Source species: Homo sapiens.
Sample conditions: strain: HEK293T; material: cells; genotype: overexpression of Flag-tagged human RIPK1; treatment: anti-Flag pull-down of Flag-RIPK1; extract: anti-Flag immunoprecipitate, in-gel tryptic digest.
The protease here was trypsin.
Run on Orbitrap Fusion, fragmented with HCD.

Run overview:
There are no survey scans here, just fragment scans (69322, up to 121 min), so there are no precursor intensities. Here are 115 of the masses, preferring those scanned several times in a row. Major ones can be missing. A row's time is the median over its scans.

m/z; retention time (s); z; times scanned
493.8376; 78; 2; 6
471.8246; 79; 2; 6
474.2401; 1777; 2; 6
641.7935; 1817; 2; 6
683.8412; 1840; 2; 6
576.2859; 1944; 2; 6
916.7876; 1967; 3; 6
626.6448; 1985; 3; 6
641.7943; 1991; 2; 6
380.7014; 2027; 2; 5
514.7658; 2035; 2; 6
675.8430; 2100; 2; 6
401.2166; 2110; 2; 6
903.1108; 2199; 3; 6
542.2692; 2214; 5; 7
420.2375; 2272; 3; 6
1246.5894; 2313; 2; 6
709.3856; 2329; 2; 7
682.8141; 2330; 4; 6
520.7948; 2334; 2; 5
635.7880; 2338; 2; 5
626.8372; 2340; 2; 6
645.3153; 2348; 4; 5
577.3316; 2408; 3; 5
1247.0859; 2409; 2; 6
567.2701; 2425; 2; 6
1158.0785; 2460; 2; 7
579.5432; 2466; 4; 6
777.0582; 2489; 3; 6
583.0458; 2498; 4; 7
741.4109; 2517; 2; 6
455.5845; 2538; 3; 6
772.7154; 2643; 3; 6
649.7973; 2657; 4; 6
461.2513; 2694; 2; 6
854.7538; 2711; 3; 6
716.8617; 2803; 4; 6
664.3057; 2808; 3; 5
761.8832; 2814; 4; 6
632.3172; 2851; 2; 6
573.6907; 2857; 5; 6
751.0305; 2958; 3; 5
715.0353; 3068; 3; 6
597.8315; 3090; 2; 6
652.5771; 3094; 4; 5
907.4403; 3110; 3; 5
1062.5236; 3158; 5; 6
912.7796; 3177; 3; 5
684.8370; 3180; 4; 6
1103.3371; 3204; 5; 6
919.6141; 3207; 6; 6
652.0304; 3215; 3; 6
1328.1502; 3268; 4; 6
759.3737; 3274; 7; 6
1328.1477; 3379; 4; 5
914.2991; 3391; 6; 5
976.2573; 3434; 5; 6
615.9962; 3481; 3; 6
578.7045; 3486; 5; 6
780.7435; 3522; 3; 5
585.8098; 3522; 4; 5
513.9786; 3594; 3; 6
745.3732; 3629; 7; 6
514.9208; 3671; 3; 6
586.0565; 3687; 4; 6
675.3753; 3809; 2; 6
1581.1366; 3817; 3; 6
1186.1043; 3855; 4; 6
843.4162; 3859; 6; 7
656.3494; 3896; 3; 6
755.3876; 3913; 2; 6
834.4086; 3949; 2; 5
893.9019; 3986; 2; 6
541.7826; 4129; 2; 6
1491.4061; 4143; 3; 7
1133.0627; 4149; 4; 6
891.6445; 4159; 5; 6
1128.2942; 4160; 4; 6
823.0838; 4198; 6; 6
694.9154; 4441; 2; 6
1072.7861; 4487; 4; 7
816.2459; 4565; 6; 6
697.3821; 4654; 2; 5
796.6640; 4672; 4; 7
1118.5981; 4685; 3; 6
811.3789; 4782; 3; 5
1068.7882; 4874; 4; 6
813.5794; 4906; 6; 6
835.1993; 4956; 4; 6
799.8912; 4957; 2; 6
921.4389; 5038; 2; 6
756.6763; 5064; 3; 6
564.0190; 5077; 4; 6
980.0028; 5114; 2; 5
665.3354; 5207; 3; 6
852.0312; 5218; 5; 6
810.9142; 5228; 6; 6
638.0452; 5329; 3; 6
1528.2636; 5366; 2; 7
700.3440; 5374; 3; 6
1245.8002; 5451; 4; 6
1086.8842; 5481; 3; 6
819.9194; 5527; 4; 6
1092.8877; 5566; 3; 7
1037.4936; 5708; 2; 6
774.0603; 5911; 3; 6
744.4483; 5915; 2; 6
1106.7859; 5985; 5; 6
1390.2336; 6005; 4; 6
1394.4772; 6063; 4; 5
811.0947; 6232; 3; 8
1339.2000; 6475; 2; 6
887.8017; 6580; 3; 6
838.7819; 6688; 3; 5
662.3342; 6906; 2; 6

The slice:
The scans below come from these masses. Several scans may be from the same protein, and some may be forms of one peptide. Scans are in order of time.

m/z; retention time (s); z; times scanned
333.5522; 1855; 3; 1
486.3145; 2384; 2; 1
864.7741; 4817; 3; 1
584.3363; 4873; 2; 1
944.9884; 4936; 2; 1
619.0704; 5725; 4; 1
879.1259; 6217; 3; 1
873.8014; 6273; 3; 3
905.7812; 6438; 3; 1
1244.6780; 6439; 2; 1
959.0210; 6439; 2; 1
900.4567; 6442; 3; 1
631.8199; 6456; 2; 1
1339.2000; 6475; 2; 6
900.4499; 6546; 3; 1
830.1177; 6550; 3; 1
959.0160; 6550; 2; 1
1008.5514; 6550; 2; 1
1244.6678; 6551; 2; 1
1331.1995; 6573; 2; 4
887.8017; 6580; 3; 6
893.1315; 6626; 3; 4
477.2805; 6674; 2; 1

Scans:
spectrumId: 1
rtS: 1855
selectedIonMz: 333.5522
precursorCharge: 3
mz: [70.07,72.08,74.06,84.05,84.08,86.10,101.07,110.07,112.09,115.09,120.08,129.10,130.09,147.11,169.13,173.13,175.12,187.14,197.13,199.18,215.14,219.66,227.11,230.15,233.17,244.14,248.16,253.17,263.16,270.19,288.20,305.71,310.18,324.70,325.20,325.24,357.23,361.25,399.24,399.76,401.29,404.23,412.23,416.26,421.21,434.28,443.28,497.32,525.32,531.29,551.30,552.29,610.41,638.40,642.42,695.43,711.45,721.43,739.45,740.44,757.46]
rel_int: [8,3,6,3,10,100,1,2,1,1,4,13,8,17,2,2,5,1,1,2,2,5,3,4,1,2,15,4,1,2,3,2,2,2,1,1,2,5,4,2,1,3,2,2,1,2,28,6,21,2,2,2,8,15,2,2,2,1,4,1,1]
Identified fragments: 147.11 [y1 +K], 74.06 [y1++], 361.25 [y3 +TL], 525.32 [b5], 263.16 [b5++], 638.40 [b6 +L], 739.45 [b7 +T], 129.10 [y1-H2O], 130.09 [y1-NH3], 721.43 [b7-H2O], 497.32 [a5], 610.41 [a6], 711.45 [a7], 187.14 [int LT-CO], 197.13 [int LT-H2O], 215.14 [int LT], 270.19 [int RL], 70.07 [P immonium], 84.08 [K-NH3 immonium], 86.10 [L/I immonium], 112.09 [R-NH3 immonium]
Candidate peptides: {"SPRLALTLK": "90%"}

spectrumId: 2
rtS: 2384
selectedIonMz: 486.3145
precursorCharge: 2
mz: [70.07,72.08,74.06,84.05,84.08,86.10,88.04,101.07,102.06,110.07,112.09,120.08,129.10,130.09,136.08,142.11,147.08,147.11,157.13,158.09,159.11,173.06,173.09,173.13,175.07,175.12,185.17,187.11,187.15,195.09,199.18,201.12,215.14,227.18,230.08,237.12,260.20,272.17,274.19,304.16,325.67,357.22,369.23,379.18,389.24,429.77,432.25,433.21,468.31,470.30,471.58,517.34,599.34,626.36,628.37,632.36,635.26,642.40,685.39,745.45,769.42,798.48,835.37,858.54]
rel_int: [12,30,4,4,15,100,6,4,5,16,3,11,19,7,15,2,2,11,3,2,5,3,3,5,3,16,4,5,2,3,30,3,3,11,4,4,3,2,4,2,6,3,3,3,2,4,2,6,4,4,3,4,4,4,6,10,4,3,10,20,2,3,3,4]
Identified fragments: 147.11 [y1 +K], 389.24 [y3 +IE], 517.34 [y4 +K], 632.36 [y5 +D], 745.45 [y6 +L], 858.54 [y7 +L], 429.77 [y7++], 227.18 [b2 +LL], 129.10 [y1-H2O], 130.09 [y1-NH3], 199.18 [a2], 357.22 [int LDK], 470.30 [int LLDK], 84.05 [E-H2O immonium], 84.08 [K-NH3 immonium], 86.10 [L/I immonium], 88.04 [D immonium], 102.06 [E immonium]
Candidate peptides: {"LLLDKIEK": "98%"}

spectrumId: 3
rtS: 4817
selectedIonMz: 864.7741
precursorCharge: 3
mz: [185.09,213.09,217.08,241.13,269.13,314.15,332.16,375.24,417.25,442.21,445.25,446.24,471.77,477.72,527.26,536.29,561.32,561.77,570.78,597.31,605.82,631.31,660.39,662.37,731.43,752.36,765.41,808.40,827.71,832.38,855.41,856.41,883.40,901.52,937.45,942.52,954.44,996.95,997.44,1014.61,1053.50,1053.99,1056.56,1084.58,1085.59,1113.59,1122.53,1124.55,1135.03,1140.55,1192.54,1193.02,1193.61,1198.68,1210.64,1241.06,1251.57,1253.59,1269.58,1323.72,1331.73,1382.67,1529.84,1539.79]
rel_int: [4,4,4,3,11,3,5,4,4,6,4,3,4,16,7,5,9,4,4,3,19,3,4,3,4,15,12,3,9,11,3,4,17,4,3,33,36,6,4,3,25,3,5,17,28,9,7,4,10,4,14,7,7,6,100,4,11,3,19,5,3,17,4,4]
Identified fragments: 375.24 [y3 +TVR], 561.32 [y4 +W], 660.39 [y5 +V], 731.43 [y6 +A], 942.52 [y8 +PN], 471.77 [y8++], 1056.56 [y9 +N], 1113.59 [y10 +G], 1210.64 [y11 +P], 605.82 [y11++], 1323.72 [y12 +L], 662.37 [y12++], 1539.79 [y14 +SE], 536.29 [b5], 752.36 [b7 +SE], 883.40 [b8 +M], 442.21 [b8++], 954.44 [b9 +A], 477.72 [b9++], 1053.50 [b10 +V], 527.26 [b10++], 1140.55 [b11 +S], 570.78 [b11++], 1269.58 [b12 +E], 1382.67 [b13 +L], 1193.61 [y11-NH3], 597.31 [y11-NH3++], 1122.53 [b11-H2O], 561.77 [b11-H2O++], 1251.57 [b12-H2O], 855.41 [a8], 217.08 [int SE], 269.13 [int PGN]
Candidate peptides: {"HGLEVSEMAVSELPGNPNAVWTVR": "99%"}

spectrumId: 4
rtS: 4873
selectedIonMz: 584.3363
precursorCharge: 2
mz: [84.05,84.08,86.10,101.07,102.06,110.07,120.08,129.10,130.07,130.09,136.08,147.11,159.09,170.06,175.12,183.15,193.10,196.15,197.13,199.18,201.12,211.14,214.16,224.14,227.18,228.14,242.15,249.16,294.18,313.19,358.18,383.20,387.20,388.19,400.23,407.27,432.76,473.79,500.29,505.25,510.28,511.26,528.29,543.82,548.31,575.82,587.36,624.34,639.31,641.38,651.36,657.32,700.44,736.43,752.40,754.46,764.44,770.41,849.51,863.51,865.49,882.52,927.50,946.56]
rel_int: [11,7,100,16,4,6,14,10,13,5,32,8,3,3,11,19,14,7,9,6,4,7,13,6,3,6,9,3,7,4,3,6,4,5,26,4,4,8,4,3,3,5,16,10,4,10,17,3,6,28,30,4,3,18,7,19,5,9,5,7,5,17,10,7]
Identified fragments: 175.12 [y1 +R], 651.36 [b5], 752.40 [b6 +T], 865.49 [b7 +L], 500.29 [y4-NH3], 575.82 [parent-NH3++], 84.05 [Q-NH3 immonium], 86.10 [L/I immonium], 101.07 [Q immonium], 120.08 [F immonium], 136.08 [Y immonium]
Candidate peptides: {"FLYNLTLQR": "45%"}

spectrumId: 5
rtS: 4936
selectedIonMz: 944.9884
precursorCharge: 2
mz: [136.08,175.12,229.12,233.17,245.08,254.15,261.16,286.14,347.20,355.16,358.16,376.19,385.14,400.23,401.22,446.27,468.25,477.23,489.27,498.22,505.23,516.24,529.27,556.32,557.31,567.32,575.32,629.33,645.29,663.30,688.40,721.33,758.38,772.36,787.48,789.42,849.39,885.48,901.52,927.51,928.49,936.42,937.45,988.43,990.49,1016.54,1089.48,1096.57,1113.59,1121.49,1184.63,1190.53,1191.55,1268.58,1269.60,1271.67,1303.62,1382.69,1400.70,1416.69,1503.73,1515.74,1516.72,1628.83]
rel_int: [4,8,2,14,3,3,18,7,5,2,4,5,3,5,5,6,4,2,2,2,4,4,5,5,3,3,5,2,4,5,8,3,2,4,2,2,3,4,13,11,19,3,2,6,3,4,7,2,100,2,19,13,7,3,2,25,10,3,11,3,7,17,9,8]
Identified fragments: 175.12 [y1 +R], 347.20 [y3 +TA], 446.27 [y4 +V], 575.32 [y5 +E], 688.40 [y6 +L], 787.48 [y7 +V], 901.52 [y8 +N], 1016.54 [y9 +D], 1113.59 [y10 +P], 557.31 [y10++], 1184.63 [y11 +A], 1271.67 [y12 +S], 1400.70 [y13 +E], 1515.74 [y14 +D], 758.38 [y14++], 1628.83 [y15 +L], 261.16 [b2 +IF], 489.27 [b4 +LD], 1096.57 [y10-NH3], 1382.69 [y13-H2O], 233.17 [a2], 229.12 [int LD], 245.08 [int DE], 358.16 [int LDE], 376.19 [int FLD], 505.23 [int FLDE]
Candidate peptides: {"IFLDESAPDNVLEVTAR": "99%"}

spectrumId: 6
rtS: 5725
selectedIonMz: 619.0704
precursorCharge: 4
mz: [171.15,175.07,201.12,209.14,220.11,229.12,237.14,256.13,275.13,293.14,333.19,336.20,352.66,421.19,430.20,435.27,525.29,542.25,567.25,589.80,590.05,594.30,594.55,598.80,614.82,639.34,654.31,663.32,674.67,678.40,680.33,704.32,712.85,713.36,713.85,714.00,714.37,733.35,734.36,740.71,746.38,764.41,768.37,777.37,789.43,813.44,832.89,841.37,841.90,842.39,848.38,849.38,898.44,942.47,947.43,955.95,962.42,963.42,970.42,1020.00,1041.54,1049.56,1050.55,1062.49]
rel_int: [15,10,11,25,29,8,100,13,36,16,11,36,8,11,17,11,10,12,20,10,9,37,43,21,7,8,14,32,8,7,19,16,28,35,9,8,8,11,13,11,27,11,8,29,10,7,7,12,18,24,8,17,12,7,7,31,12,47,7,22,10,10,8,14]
Identified fragments: none made
Candidate peptides: not identified

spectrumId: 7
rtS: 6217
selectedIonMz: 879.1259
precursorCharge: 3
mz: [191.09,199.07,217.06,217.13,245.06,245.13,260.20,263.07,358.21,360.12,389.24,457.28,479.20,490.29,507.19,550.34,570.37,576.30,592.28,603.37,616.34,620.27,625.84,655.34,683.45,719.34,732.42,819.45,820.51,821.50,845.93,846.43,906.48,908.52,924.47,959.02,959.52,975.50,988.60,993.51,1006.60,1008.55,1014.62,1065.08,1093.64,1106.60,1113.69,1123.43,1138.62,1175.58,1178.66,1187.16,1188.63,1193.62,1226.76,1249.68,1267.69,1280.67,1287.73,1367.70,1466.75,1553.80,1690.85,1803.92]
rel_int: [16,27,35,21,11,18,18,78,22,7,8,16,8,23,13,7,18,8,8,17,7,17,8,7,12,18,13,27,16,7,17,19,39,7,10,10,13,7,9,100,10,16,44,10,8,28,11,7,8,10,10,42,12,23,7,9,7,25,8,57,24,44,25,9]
Identified fragments: 260.20 [y2 +LK], 389.24 [y3 +E], 490.29 [y4 +T], 603.37 [y5 +L], 732.42 [y6 +E], 819.45 [y7 +S], 906.48 [y8 +S], 993.51 [y9 +S], 1106.60 [y10 +L], 1193.62 [y11 +S], 1280.67 [y12 +S], 1367.70 [y13 +S], 1466.75 [y14 +V], 1553.80 [y15 +S], 1690.85 [y16 +H], 845.93 [y16++], 1803.92 [y17 +L], 959.02 [y18++ +L], 1008.55 [y19++ +V], 1065.08 [y20++ +L], 1138.62 [y21++ +F], 1187.16 [y22++ +P], 263.07 [b2 +M(+15.99)D], 360.12 [b3 +P], 507.19 [b4 +F], 620.27 [b5 +L], 719.34 [b6 +V], 975.50 [y9-H2O], 1178.66 [y22-NH3++], 199.07 [b2-CH4SO], 245.06 [b2-H2O], 655.34 [b6-CH4SO], 576.30 [b10-H2O++], 625.84 [b11-H2O++], 479.20 [a4], 592.28 [a5], 217.13 [int PF-CO], 245.13 [int PF], 358.21 [int PFL], 457.28 [int PFLV], 570.37 [int PFLVL], 683.45 [int PFLVLL], 846.43 [y16++ 13C], 959.52 [y18++ 13C]
Candidate peptides: {"M(+15.99)DPFLVLLHSVSSSLSSSELTELK": "99%"}

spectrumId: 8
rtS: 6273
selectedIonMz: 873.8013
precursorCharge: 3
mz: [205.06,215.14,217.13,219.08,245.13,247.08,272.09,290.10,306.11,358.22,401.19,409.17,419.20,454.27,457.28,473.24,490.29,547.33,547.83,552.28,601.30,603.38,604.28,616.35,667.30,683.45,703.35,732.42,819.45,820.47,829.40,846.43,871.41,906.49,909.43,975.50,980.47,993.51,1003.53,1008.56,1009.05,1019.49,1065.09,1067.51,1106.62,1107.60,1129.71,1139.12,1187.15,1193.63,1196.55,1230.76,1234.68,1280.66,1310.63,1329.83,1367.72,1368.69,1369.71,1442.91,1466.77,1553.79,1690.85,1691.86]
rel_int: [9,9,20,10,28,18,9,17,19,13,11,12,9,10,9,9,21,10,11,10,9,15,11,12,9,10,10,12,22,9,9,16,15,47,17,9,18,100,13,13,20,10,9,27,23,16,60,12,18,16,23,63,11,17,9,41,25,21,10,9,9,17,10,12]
Against scan 7, the neutral mass is about 15.97 Da lighter. Recurring here: scan 7's y11, y12, y14, y15, y16, y19++, y20++ and y22++.
Identified fragments: 490.29 [y4], 603.38 [y5 +L], 732.42 [y6 +E], 819.45 [y7 +S], 906.49 [y8 +S], 993.51 [y9 +S], 1193.63 [y11 +SL], 1280.66 [y12 +S], 1466.77 [y14 +VS], 1553.79 [y15 +S], 1690.85 [y16 +H], 1008.56 [y19++ +VLL], 1065.09 [y20++ +L], 1187.15 [y22++ +PF], 247.08 [b2 +MD], 604.28 [b5 +PFL], 703.35 [b6 +V], 975.50 [y9-H2O], 1234.68 [b11-H2O], 219.08 [a2], 358.22 [int PFL], 457.28 [int PFLV], 473.24 [int DPFL], 683.45 [int PFLVLL], 1691.86 [y16 13C]
Candidate peptides: {"MDPFLVLLHSVSSSLSSSELTELK": "99%"}

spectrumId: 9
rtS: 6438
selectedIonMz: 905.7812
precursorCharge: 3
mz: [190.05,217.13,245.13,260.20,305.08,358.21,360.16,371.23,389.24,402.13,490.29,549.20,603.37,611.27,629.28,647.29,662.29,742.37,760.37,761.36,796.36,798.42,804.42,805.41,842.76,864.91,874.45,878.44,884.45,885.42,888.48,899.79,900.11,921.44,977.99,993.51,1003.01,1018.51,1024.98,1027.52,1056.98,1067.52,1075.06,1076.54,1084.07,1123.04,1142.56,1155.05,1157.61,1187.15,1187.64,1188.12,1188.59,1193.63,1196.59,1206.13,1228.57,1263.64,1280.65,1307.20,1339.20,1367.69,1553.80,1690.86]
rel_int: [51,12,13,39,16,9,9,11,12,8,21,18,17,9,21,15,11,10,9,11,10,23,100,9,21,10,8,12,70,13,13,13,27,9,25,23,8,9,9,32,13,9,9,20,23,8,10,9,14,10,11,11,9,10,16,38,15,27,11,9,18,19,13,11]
Identified fragments: none made
Candidate peptides: unassigned

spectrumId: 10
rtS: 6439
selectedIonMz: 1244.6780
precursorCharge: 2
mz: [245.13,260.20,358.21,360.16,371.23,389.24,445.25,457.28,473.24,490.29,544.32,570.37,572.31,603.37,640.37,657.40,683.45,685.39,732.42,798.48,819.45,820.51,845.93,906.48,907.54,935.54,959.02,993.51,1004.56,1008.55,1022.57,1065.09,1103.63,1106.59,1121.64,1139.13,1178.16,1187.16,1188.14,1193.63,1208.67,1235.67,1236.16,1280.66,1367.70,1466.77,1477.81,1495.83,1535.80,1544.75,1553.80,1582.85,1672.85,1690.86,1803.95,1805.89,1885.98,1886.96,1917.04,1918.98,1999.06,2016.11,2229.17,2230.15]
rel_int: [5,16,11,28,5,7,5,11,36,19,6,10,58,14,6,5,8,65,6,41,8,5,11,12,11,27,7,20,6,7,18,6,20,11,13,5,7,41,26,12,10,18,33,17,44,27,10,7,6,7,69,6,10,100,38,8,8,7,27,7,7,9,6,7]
Relative to scan 8, the neutral mass is about 131.04 Da lighter. Shared peaks include that scan's y11, y12, y14, y15, y16, y19++, y20++ and y22++. Shifted by that mass: that scan's b5 to 473.24 (b4 here), b6 to 572.31 (b5 here).
Identified fragments: 260.20 [y2 +LK], 389.24 [y3 +E], 490.29 [y4 +T], 603.37 [y5 +L], 732.42 [y6 +E], 819.45 [y7 +S], 906.48 [y8 +S], 993.51 [y9 +S], 1106.59 [y10 +L], 1193.63 [y11 +S], 1280.66 [y12 +S], 1367.70 [y13 +S], 1466.77 [y14 +V], 1553.80 [y15 +S], 1690.86 [y16 +H], 845.93 [y16++], 1803.95 [y17 +L], 1917.04 [y18 +L], 959.02 [y18++], 2016.11 [y19 +V], 1008.55 [y19++], 1065.09 [y20++ +L], 1187.16 [y22++ +PF], 360.16 [b3 +DPF], 473.24 [b4 +L], 572.31 [b5 +V], 685.39 [b6 +L], 798.48 [b7 +L], 935.54 [b8 +H], 1022.57 [b9 +S], 1121.64 [b10 +V], 1208.67 [b11 +S], 1495.83 [b14 +SSL], 1582.85 [b15 +S], 1999.06 [b19], 371.23 [y3-H2O], 1672.85 [y16-H2O], 1178.16 [y22-H2O++], 1004.56 [b9-H2O], 1103.63 [b10-H2O], 1477.81 [b14-H2O], 445.25 [a4], 544.32 [a5], 657.40 [a6], 907.54 [a8], 1235.67 [parent-H2O++], 1236.16 [parent-NH3++], 245.13 [int PF], 358.21 [int PFL], 457.28 [int PFLV], 570.37 [int PFLVL], 683.45 [int PFLVLL]
Candidate peptides: {"DPFLVLLHSVSSSLSSSELTELK": "99%"}

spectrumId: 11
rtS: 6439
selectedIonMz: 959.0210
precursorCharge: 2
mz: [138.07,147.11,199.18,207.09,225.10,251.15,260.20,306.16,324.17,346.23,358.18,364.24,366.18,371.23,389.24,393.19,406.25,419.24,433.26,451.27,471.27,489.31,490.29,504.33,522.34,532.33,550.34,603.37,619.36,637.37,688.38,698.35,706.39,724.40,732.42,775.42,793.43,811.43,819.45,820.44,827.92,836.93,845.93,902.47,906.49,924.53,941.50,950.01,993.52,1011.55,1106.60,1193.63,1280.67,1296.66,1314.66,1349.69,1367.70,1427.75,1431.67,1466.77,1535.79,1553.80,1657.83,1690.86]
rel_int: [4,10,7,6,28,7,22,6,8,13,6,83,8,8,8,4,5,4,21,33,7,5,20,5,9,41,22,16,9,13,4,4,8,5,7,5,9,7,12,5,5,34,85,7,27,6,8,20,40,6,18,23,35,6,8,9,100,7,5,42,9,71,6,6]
Relative to scan 10, the neutral mass is about 571.31 Da lighter. The peaks in common include scan 10's y10, y11, y12, y13, y14, y15, y16 and y16++. Shifted by that mass: that scan's b9 to 451.27 (b4 here), b10 to 550.34 (b5 here), b11 to 637.37 (b6 here), b14 to 924.53 (b9 here), b15 to 1011.55 (b10 here).
Identified fragments: 147.11 [y1 +K], 260.20 [y2 +L], 389.24 [y3 +E], 490.29 [y4 +T], 603.37 [y5 +L], 732.42 [y6 +E], 819.45 [y7 +S], 993.52 [y9 +SS], 1106.60 [y10 +L], 1193.63 [y11 +S], 1280.67 [y12 +S], 1367.70 [y13 +S], 1466.77 [y14 +V], 1553.80 [y15 +S], 1690.86 [y16 +H], 845.93 [y16++], 902.47 [y17++ +L], 364.24 [b3 +LLH], 451.27 [b4 +S], 550.34 [b5 +V], 637.37 [b6 +S], 724.40 [b7 +S], 811.43 [b8 +S], 924.53 [b9 +L], 1011.55 [b10 +S], 1314.66 [b13 +SSE], 1427.75 [b14 +L], 1657.83 [b16 +TE], 371.23 [y3-H2O], 1349.69 [y13-H2O], 1535.79 [y15-H2O], 836.93 [y16-H2O++], 346.23 [b3-H2O], 433.26 [b4-H2O], 532.33 [b5-H2O], 619.36 [b6-H2O], 706.39 [b7-H2O], 793.43 [b8-H2O], 1296.66 [b13-H2O], 199.18 [a2], 522.34 [a5], 950.01 [parent-H2O++], 207.09 [int HS-H2O], 225.10 [int HS], 251.15 [int LH], 306.16 [int HSV-H2O], 324.17 [int HSV]
Candidate peptides: {"LLHSVSSSLSSSELTELK": "99%"}

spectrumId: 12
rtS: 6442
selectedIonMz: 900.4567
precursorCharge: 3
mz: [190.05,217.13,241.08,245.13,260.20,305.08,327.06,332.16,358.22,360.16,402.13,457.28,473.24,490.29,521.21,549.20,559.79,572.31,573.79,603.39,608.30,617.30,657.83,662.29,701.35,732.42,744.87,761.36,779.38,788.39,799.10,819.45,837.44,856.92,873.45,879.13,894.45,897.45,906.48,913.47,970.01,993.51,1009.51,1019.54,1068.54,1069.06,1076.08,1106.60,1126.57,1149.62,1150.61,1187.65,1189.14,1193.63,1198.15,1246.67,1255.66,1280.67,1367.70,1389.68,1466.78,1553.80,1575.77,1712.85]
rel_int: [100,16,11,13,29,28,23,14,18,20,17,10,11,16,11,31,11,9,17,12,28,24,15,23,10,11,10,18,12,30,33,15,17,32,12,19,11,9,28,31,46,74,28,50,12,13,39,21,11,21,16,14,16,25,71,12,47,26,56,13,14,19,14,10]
Identified fragments: none made
Candidate peptides: none found

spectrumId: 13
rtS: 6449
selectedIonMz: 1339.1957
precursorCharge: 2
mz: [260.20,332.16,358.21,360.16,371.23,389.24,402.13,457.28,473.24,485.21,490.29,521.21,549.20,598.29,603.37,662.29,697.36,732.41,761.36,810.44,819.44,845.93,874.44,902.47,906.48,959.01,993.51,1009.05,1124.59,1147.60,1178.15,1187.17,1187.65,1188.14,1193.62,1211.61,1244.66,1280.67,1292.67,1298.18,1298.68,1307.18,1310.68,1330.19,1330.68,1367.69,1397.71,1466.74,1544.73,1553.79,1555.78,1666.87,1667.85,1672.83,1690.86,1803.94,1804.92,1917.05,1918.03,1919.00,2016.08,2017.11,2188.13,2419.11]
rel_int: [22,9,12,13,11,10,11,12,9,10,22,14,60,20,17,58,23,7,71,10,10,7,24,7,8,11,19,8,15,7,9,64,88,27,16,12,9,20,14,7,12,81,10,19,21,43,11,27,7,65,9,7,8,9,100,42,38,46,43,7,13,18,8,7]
Compared with scan 7, this peptide measures about 42.02 Da heavier. Recurring here: that scan's y13, y14, y15, y16, y16++, y17, y18++ and y22++. Shifted by that mass: scan 7's b4 to 549.20, b5 to 662.29, b6 to 761.36.
Identified fragments: 260.20 [y2 +LK], 389.24 [y3 +E], 490.29 [y4 +T], 603.37 [y5 +L], 732.41 [y6 +E], 819.44 [y7 +S], 906.48 [y8 +S], 993.51 [y9 +S], 1193.62 [y11 +SL], 1280.67 [y12 +S], 1367.69 [y13 +S], 1466.74 [y14 +V], 1553.79 [y15 +S], 1690.86 [y16 +H], 845.93 [y16++], 1803.94 [y17 +L], 902.47 [y17++], 1917.05 [y18 +L], 959.01 [y18++], 2016.08 [y19 +V], 1187.17 [y22++ +PFL], 1244.66 [y23++ +D], 402.13 [b3 +(+42.01)-M(+15.99)DP], 549.20 [b4 +F], 662.29 [b5 +L], 761.36 [b6 +V], 874.44 [b7 +L], 1124.59 [b9 +LH], 1211.61 [b10 +S], 1310.68 [b11 +V], 1397.71 [b12 +S], 2188.13 [b20], 371.23 [y3-H2O], 1672.83 [y16-H2O], 1178.15 [y22-H2O++], 485.21 [b4-CH4SO], 598.29 [b5-CH4SO], 697.36 [b6-CH4SO], 810.44 [b7-CH4SO], 1292.67 [b11-H2O], 1666.87 [b15-H2O], 521.21 [a4], 1307.18 [parent-CH4SO++], 1330.19 [parent-H2O++], 1330.68 [parent-NH3++], 358.21 [int PFL], 360.16 [int DPF], 457.28 [int PFLV], 473.24 [int DPFL]
Candidate peptides: {"(+42.01)-M(+15.99)DPFLVLLHSVSSSLSSSELTELK": "99%"}

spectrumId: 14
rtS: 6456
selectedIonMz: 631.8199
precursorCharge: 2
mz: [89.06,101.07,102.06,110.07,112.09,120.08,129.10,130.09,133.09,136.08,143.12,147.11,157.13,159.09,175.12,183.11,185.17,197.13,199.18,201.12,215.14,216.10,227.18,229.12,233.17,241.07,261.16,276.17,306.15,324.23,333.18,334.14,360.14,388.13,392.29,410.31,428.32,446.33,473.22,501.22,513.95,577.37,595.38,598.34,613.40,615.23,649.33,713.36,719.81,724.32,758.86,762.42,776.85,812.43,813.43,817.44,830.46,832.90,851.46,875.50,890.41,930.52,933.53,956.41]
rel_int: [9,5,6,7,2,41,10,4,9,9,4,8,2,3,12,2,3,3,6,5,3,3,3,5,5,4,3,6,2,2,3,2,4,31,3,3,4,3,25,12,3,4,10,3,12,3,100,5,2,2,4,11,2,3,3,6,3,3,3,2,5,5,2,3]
Identified fragments: 175.12 [y1 +R], 276.17 [y2 +T], 649.33 [y5 +PFE], 762.42 [y6 +I], 875.50 [y7 +L], 241.07 [b2 +C(+39.99)P], 388.13 [b3 +F], 501.22 [b4 +L], 360.14 [a3], 473.22 [a4], 199.18 [int LI-CO], 227.18 [int LI], 233.17 [int FL-CO], 261.16 [int FL], 324.23 [int LIP], 102.06 [E immonium], 112.09 [R-NH3 immonium], 120.08 [F immonium]
Candidate peptides: {"C(+39.99)PFLIPFETR": "75%"}

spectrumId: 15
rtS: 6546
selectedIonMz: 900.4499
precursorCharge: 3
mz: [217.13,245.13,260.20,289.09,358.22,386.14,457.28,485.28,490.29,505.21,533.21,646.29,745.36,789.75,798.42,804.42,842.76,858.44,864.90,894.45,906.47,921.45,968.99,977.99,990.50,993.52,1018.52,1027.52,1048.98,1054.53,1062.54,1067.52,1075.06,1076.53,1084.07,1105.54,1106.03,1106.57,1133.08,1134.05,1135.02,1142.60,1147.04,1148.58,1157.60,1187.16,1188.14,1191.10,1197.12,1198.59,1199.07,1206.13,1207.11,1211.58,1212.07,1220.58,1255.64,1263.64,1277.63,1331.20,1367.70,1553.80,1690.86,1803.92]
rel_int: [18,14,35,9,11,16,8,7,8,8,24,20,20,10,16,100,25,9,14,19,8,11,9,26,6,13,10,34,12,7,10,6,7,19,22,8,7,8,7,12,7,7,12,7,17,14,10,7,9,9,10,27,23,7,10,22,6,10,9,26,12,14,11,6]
Identified fragments: none made
Candidate peptides: not identified

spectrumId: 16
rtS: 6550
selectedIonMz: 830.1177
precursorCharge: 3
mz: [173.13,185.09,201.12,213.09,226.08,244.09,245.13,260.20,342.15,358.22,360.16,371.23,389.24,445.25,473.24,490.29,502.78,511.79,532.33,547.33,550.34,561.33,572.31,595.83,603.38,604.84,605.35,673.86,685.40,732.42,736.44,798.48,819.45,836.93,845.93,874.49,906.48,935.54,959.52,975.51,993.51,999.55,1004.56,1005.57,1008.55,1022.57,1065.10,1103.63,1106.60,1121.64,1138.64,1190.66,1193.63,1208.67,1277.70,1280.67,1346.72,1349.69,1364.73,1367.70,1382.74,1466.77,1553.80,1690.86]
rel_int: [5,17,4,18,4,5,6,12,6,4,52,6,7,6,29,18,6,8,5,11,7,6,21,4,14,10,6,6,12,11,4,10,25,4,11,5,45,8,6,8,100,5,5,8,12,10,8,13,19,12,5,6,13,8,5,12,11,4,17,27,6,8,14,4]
Same neutral mass as scan 10, in a different charge state, but 2 min later. Recurring here: that scan's y12, y13, y14, y15, y16, y16++, y19++ and y20++.
Identified fragments: 260.20 [y2 +LK], 389.24 [y3 +E], 490.29 [y4 +T], 603.38 [y5 +L], 732.42 [y6 +E], 819.45 [y7 +S], 906.48 [y8 +S], 993.51 [y9 +S], 1106.60 [y10 +L], 1193.63 [y11 +S], 1280.67 [y12 +S], 1367.70 [y13 +S], 1466.77 [y14 +V], 1553.80 [y15 +S], 1690.86 [y16 +H], 845.93 [y16++], 1008.55 [y19++ +VLL], 1065.10 [y20++ +L], 1138.64 [y21++ +F], 213.09 [b2 +DP], 360.16 [b3 +F], 473.24 [b4 +L], 572.31 [b5 +V], 685.40 [b6 +L], 798.48 [b7 +L], 935.54 [b8 +H], 1022.57 [b9 +S], 511.79 [b9++], 1121.64 [b10 +V], 561.33 [b10++], 1208.67 [b11 +S], 604.84 [b11++], 1382.74 [b13 +SS], 371.23 [y3-H2O], 975.51 [y9-H2O], 1349.69 [y13-H2O], 836.93 [y16-H2O++], 999.55 [y19-H2O++], 342.15 [b3-H2O], 1004.56 [b9-H2O], 502.78 [b9-H2O++], 1103.63 [b10-H2O], 1190.66 [b11-H2O], 595.83 [b11-H2O++], 1277.70 [b12-H2O], 1364.73 [b13-H2O], 185.09 [a2], 445.25 [a4], 173.13 [int SL-CO], 201.12 [int SL], 245.13 [int PF], 358.22 [int PFL]
Candidate peptides: {"DPFLVLLHSVSSSLSSSELTELK": "99%"}

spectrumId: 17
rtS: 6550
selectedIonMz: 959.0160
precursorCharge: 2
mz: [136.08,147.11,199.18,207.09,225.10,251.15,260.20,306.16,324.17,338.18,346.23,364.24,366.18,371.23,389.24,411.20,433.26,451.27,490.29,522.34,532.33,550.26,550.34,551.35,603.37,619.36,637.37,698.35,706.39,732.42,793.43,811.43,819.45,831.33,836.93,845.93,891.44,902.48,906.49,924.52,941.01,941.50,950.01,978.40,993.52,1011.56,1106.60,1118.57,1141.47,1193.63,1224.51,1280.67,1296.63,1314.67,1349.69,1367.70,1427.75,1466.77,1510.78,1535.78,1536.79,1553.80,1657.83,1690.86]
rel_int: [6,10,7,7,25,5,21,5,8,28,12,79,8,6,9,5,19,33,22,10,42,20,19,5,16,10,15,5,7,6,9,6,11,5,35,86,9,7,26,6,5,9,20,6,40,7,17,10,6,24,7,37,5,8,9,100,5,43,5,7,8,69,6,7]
Same precursor as scan 11, but 2 min later. Recurring here: scan 11's y11, y12, y13, y14, y15, y16, y16++ and y17++.
Identified fragments: 147.11 [y1 +K], 260.20 [y2 +L], 389.24 [y3 +E], 490.29 [y4 +T], 603.37 [y5 +L], 732.42 [y6 +E], 819.45 [y7 +S], 993.52 [y9 +SS], 1106.60 [y10 +L], 1193.63 [y11 +S], 1280.67 [y12 +S], 1367.70 [y13 +S], 1466.77 [y14 +V], 1553.80 [y15 +S], 1690.86 [y16 +H], 845.93 [y16++], 902.48 [y17++ +L], 364.24 [b3 +LLH], 451.27 [b4 +S], 550.34 [b5 +V], 637.37 [b6 +S], 811.43 [b8 +SS], 924.52 [b9 +L], 1011.56 [b10 +S], 1314.67 [b13 +SSE], 1427.75 [b14 +L], 1657.83 [b16 +TE], 371.23 [y3-H2O], 1349.69 [y13-H2O], 1535.78 [y15-H2O], 836.93 [y16-H2O++], 346.23 [b3-H2O], 433.26 [b4-H2O], 532.33 [b5-H2O], 619.36 [b6-H2O], 706.39 [b7-H2O], 793.43 [b8-H2O], 1510.78 [b15-H2O], 199.18 [a2], 522.34 [a5], 950.01 [parent-H2O++], 207.09 [int HS-H2O], 225.10 [int HS], 251.15 [int LH], 306.16 [int HSV-H2O], 324.17 [int HSV], 338.18 [int LHS], 411.20 [int HSVS], 1536.79 [y15-H2O 13C]
Candidate peptides: {"LLHSVSSSLSSSELTELK": "99%"}

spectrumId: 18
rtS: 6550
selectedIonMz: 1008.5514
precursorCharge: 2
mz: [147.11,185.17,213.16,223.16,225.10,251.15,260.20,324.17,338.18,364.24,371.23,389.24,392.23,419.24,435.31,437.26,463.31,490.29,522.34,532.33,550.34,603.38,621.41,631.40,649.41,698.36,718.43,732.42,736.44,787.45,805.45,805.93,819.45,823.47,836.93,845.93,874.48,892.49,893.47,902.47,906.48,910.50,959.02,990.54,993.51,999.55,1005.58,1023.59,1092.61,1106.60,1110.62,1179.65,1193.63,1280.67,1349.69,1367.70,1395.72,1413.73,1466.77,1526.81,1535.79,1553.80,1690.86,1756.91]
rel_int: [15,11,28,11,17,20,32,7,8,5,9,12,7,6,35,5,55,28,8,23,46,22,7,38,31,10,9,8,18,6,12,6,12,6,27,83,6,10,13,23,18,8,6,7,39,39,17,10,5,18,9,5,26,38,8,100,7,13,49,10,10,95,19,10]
Against scan 11, this peptide measures about 99.06 Da heavier. Shared peaks include scan 11's y11, y12, y13, y14, y15, y16, y16++ and y17++. Moved by the same mass: that scan's b3 to 463.31 (b4 here), b4 to 550.34 (b5 here), b5 to 649.41 (b6 here), b6 to 736.44 (b7 here), b7 to 823.47 (b8 here).
Identified fragments: 147.11 [y1 +K], 260.20 [y2 +L], 389.24 [y3 +E], 490.29 [y4 +T], 603.38 [y5 +L], 732.42 [y6 +E], 819.45 [y7 +S], 906.48 [y8 +S], 993.51 [y9 +S], 1106.60 [y10 +L], 1193.63 [y11 +S], 1280.67 [y12 +S], 1367.70 [y13 +S], 1466.77 [y14 +V], 1553.80 [y15 +S], 1690.86 [y16 +H], 845.93 [y16++], 902.47 [y17++ +L], 959.02 [y18++ +L], 213.16 [b2 +VL], 463.31 [b4 +LH], 550.34 [b5 +S], 649.41 [b6 +V], 736.44 [b7 +S], 823.47 [b8 +S], 910.50 [b9 +S], 1023.59 [b10 +L], 1110.62 [b11 +S], 1413.73 [b14 +SSE], 1526.81 [b15 +L], 1756.91 [b17 +TE], 371.23 [y3-H2O], 1349.69 [y13-H2O], 1535.79 [y15-H2O], 836.93 [y16-H2O++], 893.47 [y17-H2O++], 532.33 [b5-H2O], 631.40 [b6-H2O], 718.43 [b7-H2O], 892.49 [b9-H2O], 1005.58 [b10-H2O], 1092.61 [b11-H2O], 1179.65 [b12-H2O], 1395.72 [b14-H2O], 698.36 [b14-H2O++], 185.17 [a2], 435.31 [a4], 522.34 [a5], 621.41 [a6], 999.55 [parent-H2O++], 223.16 [int LH-CO], 225.10 [int HS], 251.15 [int LH], 324.17 [int HSV], 338.18 [int LHS], 364.24 [int LLH], 437.26 [int LHSV]
Candidate peptides: {"VLLHSVSSSLSSSELTELK": "99%"}

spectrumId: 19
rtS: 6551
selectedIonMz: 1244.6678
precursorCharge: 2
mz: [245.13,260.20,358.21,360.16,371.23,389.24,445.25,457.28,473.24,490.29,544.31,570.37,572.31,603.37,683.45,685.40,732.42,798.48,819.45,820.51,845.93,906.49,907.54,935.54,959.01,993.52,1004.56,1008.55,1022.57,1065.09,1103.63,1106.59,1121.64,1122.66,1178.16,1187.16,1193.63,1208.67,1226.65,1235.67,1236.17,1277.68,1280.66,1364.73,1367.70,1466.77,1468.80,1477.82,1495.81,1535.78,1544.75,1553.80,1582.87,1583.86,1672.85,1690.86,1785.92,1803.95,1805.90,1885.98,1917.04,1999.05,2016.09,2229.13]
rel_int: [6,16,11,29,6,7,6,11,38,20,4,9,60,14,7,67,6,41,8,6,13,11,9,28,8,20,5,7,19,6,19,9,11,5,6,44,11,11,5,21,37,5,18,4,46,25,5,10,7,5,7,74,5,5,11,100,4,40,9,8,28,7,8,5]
The same neutral mass as scan 16, at another charge and at about the same time. Shared peaks include that scan's y12, y13, y14, y15, y16, y16++, y19++ and y20++.
Identified fragments: 260.20 [y2 +LK], 389.24 [y3 +E], 490.29 [y4 +T], 603.37 [y5 +L], 732.42 [y6 +E], 819.45 [y7 +S], 906.49 [y8 +S], 993.52 [y9 +S], 1106.59 [y10 +L], 1193.63 [y11 +S], 1280.66 [y12 +S], 1367.70 [y13 +S], 1466.77 [y14 +V], 1553.80 [y15 +S], 1690.86 [y16 +H], 845.93 [y16++], 1803.95 [y17 +L], 1917.04 [y18 +L], 959.01 [y18++], 2016.09 [y19 +V], 1008.55 [y19++], 1065.09 [y20++ +L], 1187.16 [y22++ +PF], 360.16 [b3 +DPF], 473.24 [b4 +L], 572.31 [b5 +V], 685.40 [b6 +L], 798.48 [b7 +L], 935.54 [b8 +H], 1022.57 [b9 +S], 1121.64 [b10 +V], 1208.67 [b11 +S], 1495.81 [b14 +SSL], 1582.87 [b15 +S], 1885.98 [b18 +SSE], 1999.05 [b19 +L], 2229.13 [b21 +TE], 371.23 [y3-H2O], 1535.78 [y15-H2O], 1672.85 [y16-H2O], 1785.92 [y17-H2O], 1178.16 [y22-H2O++], 1004.56 [b9-H2O], 1103.63 [b10-H2O], 1277.68 [b12-H2O], 1364.73 [b13-H2O], 1477.82 [b14-H2O], 445.25 [a4], 544.31 [a5], 1235.67 [parent-H2O++], 1236.17 [parent-NH3++], 245.13 [int PF], 358.21 [int PFL], 457.28 [int PFLV], 570.37 [int PFLVL], 683.45 [int PFLVLL]
Candidate peptides: {"DPFLVLLHSVSSSLSSSELTELK": "99%"}

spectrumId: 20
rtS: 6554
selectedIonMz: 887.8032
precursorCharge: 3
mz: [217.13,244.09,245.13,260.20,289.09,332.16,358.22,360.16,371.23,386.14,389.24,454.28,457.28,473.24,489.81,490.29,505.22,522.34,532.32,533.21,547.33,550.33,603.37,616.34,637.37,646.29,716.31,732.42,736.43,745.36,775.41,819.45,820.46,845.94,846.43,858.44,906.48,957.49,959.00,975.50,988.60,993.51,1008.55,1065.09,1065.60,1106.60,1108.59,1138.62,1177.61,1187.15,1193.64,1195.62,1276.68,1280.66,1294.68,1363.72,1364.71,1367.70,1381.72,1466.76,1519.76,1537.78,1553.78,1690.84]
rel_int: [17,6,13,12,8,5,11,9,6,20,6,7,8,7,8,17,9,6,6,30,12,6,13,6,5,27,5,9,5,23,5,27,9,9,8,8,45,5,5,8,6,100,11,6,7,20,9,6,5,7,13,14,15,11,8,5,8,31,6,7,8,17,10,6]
Against scan 13, the neutral mass is about 15.99 Da lighter. Shared peaks include scan 13's y11, y12, y13, y14, y15, y16, y16++ and y22++. Moved by the same mass: that scan's b3 to 386.14, b4 to 533.21, b5 to 646.29, b6 to 745.36, b7 to 858.44.
Identified fragments: 260.20 [y2 +LK], 389.24 [y3 +E], 490.29 [y4 +T], 603.37 [y5 +L], 732.42 [y6 +E], 819.45 [y7 +S], 906.48 [y8 +S], 993.51 [y9 +S], 1106.60 [y10 +L], 1193.64 [y11 +S], 1280.66 [y12 +S], 1367.70 [y13 +S], 1466.76 [y14 +V], 1553.78 [y15 +S], 1690.84 [y16 +H], 845.94 [y16++], 1008.55 [y19++ +VLL], 1065.09 [y20++ +L], 1138.62 [y21++ +F], 1187.15 [y22++ +P], 289.09 [b2 +(+42.01)-MD], 386.14 [b3 +P], 533.21 [b4 +F], 646.29 [b5 +L], 745.36 [b6 +V], 858.44 [b7 +L], 1108.59 [b9 +LH], 1195.62 [b10 +S], 1294.68 [b11 +V], 1381.72 [b12 +S], 371.23 [y3-H2O], 975.50 [y9-H2O], 1177.61 [b10-H2O], 1276.68 [b11-H2O], 1363.72 [b12-H2O], 1537.78 [b14-H2O], 217.13 [int PF-CO], 245.13 [int PF], 358.22 [int PFL], 360.16 [int DPF], 457.28 [int PFLV], 473.24 [int DPFL], 1364.71 [b12-H2O 13C]
Candidate peptides: {"(+42.01)-MDPFLVLLHSVSSSLSSSELTELK": "99%"}

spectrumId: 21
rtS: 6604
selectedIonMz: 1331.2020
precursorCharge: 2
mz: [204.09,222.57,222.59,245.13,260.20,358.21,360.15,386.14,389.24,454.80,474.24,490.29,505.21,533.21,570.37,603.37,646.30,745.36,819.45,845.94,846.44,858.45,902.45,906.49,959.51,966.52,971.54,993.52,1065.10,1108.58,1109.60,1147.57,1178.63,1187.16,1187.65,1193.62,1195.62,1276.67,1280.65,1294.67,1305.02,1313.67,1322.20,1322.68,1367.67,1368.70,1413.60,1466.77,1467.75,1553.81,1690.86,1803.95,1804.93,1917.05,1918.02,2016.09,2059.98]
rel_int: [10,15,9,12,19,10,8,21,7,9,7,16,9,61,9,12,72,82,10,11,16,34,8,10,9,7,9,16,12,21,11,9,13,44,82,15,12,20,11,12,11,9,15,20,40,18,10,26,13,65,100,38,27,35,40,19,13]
Same neutral mass as scan 20, in a different charge state. The peaks in common include scan 20's y12, y13, y14, y15, y16, y16++, y20++ and y22++.
Identified fragments: 260.20 [y2 +LK], 389.24 [y3 +E], 490.29 [y4 +T], 603.37 [y5 +L], 819.45 [y7 +SE], 906.49 [y8 +S], 993.52 [y9 +S], 1193.62 [y11 +SL], 1280.65 [y12 +S], 1367.67 [y13 +S], 1466.77 [y14 +V], 1553.81 [y15 +S], 1690.86 [y16 +H], 845.94 [y16++], 1803.95 [y17 +L], 1917.05 [y18 +L], 2016.09 [y19 +V], 1065.10 [y20++ +L], 1187.16 [y22++ +PF], 386.14 [b3 +(+42.01)-MDP], 533.21 [b4 +F], 646.30 [b5 +L], 745.36 [b6 +V], 858.45 [b7 +L], 971.54 [b8 +L], 1108.58 [b9 +H], 1195.62 [b10 +S], 1294.67 [b11 +V], 1178.63 [y22-NH3++], 1276.67 [b11-H2O], 1322.20 [parent-H2O++], 1322.68 [parent-NH3++], 245.13 [int PF], 358.21 [int PFL], 570.37 [int PFLVL], 846.44 [y16++ 13C], 1187.65 [y22++ 13C]
Candidate peptides: {"(+42.01)-MDPFLVLLHSVSSSLSSSELTELK": "99%"}

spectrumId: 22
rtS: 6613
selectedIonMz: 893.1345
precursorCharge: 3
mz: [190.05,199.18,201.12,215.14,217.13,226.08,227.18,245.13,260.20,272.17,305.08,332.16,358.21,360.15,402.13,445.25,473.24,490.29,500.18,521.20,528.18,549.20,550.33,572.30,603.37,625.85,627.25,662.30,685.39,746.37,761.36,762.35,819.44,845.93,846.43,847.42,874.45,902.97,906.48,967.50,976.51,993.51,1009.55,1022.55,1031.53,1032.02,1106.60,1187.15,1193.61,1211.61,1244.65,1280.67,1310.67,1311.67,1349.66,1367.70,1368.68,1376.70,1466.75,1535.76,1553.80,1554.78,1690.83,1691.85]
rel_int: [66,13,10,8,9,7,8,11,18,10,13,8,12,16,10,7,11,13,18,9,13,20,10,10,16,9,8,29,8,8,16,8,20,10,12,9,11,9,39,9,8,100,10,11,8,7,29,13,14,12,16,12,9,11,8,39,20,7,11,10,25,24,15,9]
The same neutral mass as scan 13, in a different charge state, but 3 min later. The peaks in common include that scan's y12, y13, y14, y15, y16, y16++, y22++ and y23++.
Identified fragments: 260.20 [y2 +LK], 490.29 [y4 +TE], 603.37 [y5 +L], 819.44 [y7 +SE], 906.48 [y8 +S], 993.51 [y9 +S], 1106.60 [y10 +L], 1193.61 [y11 +S], 1280.67 [y12 +S], 1367.70 [y13 +S], 1466.75 [y14 +V], 1553.80 [y15 +S], 1690.83 [y16 +H], 845.93 [y16++], 1187.15 [y22++], 1244.65 [y23++ +D], 190.05 [b1 +(+42.01)-M(+15.99)], 305.08 [b2 +D], 402.13 [b3 +P], 549.20 [b4 +F], 662.30 [b5 +L], 761.36 [b6 +V], 874.45 [b7 +L], 1211.61 [b10 +LHS], 1310.67 [b11 +V], 1349.66 [y13-H2O], 1535.76 [y15-H2O], 521.20 [a4], 199.18 [int LL-CO], 201.12 [int SL], 215.14 [int LT], 217.13 [int PF-CO], 227.18 [int LL], 245.13 [int PF], 358.21 [int PFL], 360.15 [int DPF], 473.24 [int DPFL], 846.43 [y16++ 13C], 1311.67 [b11 13C]
Candidate peptides: {"(+42.01)-M(+15.99)DPFLVLLHSVSSSLSSSELTELK": "99%"}

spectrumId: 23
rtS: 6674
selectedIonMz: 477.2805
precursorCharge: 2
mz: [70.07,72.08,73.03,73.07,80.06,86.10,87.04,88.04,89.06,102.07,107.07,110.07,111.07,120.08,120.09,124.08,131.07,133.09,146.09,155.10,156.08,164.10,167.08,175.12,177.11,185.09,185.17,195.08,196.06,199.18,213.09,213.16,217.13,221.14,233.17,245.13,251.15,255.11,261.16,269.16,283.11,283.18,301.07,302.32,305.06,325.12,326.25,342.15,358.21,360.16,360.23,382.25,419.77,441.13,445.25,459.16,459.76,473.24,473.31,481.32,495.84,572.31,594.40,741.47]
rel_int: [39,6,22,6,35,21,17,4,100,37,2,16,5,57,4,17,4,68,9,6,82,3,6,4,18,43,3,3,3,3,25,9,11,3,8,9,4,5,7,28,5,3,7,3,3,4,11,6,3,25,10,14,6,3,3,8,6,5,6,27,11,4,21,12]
Relative to scan 19, this peptide measures about 1534.77 Da lighter. Shared peaks include scan 19's b3, b4 and b5. Moved by the same mass, divided by the ion's charge: that scan's y19 to 481.32 (y4 here), y22++ to 419.77 (y7++ here).
Identified fragments: 156.08 [y1 +H], 269.16 [y2 +L], 382.25 [y3 +L], 481.32 [y4 +V], 594.40 [y5 +L], 741.47 [y6 +F], 419.77 [y7++ +P], 213.09 [b2 +DP], 360.16 [b3 +F], 473.24 [b4 +L], 572.31 [b5 +V], 251.15 [y2-H2O], 195.08 [b2-H2O], 342.15 [b3-H2O], 88.04 [a1], 185.09 [a2], 445.25 [a4], 185.17 [int LV-CO], 213.16 [int LV], 217.13 [int PF-CO], 233.17 [int FL-CO], 245.13 [int PF], 261.16 [int FL], 326.25 [int LVL], 358.21 [int PFL], 360.23 [int FLV], 473.31 [int FLVL], 70.07 [P immonium], 72.08 [V immonium], 86.10 [L/I immonium], 110.07 [H immonium], 120.08 [F immonium]
Candidate peptides: {"DPFLVLLH": "99%"}

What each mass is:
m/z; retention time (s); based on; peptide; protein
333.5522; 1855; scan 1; SPRLALTLK; HECTD1
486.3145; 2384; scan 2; LLLDKIEK; HAUS6 (or a close relative)
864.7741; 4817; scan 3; HGLEVSEMAVSELPGNPNAVWTVR; SF3B3
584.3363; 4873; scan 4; FLYNLTLQR (only a guess); SF3B3, if the peptide is right
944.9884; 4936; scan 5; IFLDESAPDNVLEVTAR; HECTD1
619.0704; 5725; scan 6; unassigned; -
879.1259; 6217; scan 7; M(+15.99)DPFLVLLHSVSSSLSSSELTELK; FADD
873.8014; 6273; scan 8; MDPFLVLLHSVSSSLSSSELTELK; FADD
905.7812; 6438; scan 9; unassigned; -
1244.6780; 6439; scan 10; DPFLVLLHSVSSSLSSSELTELK; FADD
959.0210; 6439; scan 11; LLHSVSSSLSSSELTELK; FADD
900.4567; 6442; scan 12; unassigned; -
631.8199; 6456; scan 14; C(+39.99)PFLIPFETR (uncertain); HECTD1, if the peptide is right
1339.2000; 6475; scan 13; (+42.01)-M(+15.99)DPFLVLLHSVSSSLSSSELTELK; FADD
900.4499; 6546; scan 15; unassigned; -
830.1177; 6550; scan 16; DPFLVLLHSVSSSLSSSELTELK; FADD
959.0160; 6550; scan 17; LLHSVSSSLSSSELTELK; FADD
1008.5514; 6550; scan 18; VLLHSVSSSLSSSELTELK; FADD
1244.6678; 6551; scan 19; DPFLVLLHSVSSSLSSSELTELK; FADD
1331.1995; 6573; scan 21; (+42.01)-MDPFLVLLHSVSSSLSSSELTELK; FADD
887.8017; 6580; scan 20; (+42.01)-MDPFLVLLHSVSSSLSSSELTELK; FADD
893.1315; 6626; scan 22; (+42.01)-M(+15.99)DPFLVLLHSVSSSLSSSELTELK; FADD
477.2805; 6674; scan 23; DPFLVLLH; FADD

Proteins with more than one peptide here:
- Scans 1 and 5: 2 peptides of E3 ubiquitin-protein ligase HECTD1 (HECTD1, Q9ULT8). These scans cover residues 60-76 and 1814-1822 of its 2610 residues. Scan 14 may belong here too.
- Scans 7, 8, 10, 11, 13, 16, 17, 18, 19, 20, 21, 22 and 23: 5 peptides of FAS-associated death domain protein (FADD, Q13158). These scans cover residues 1-24 of its 208 residues.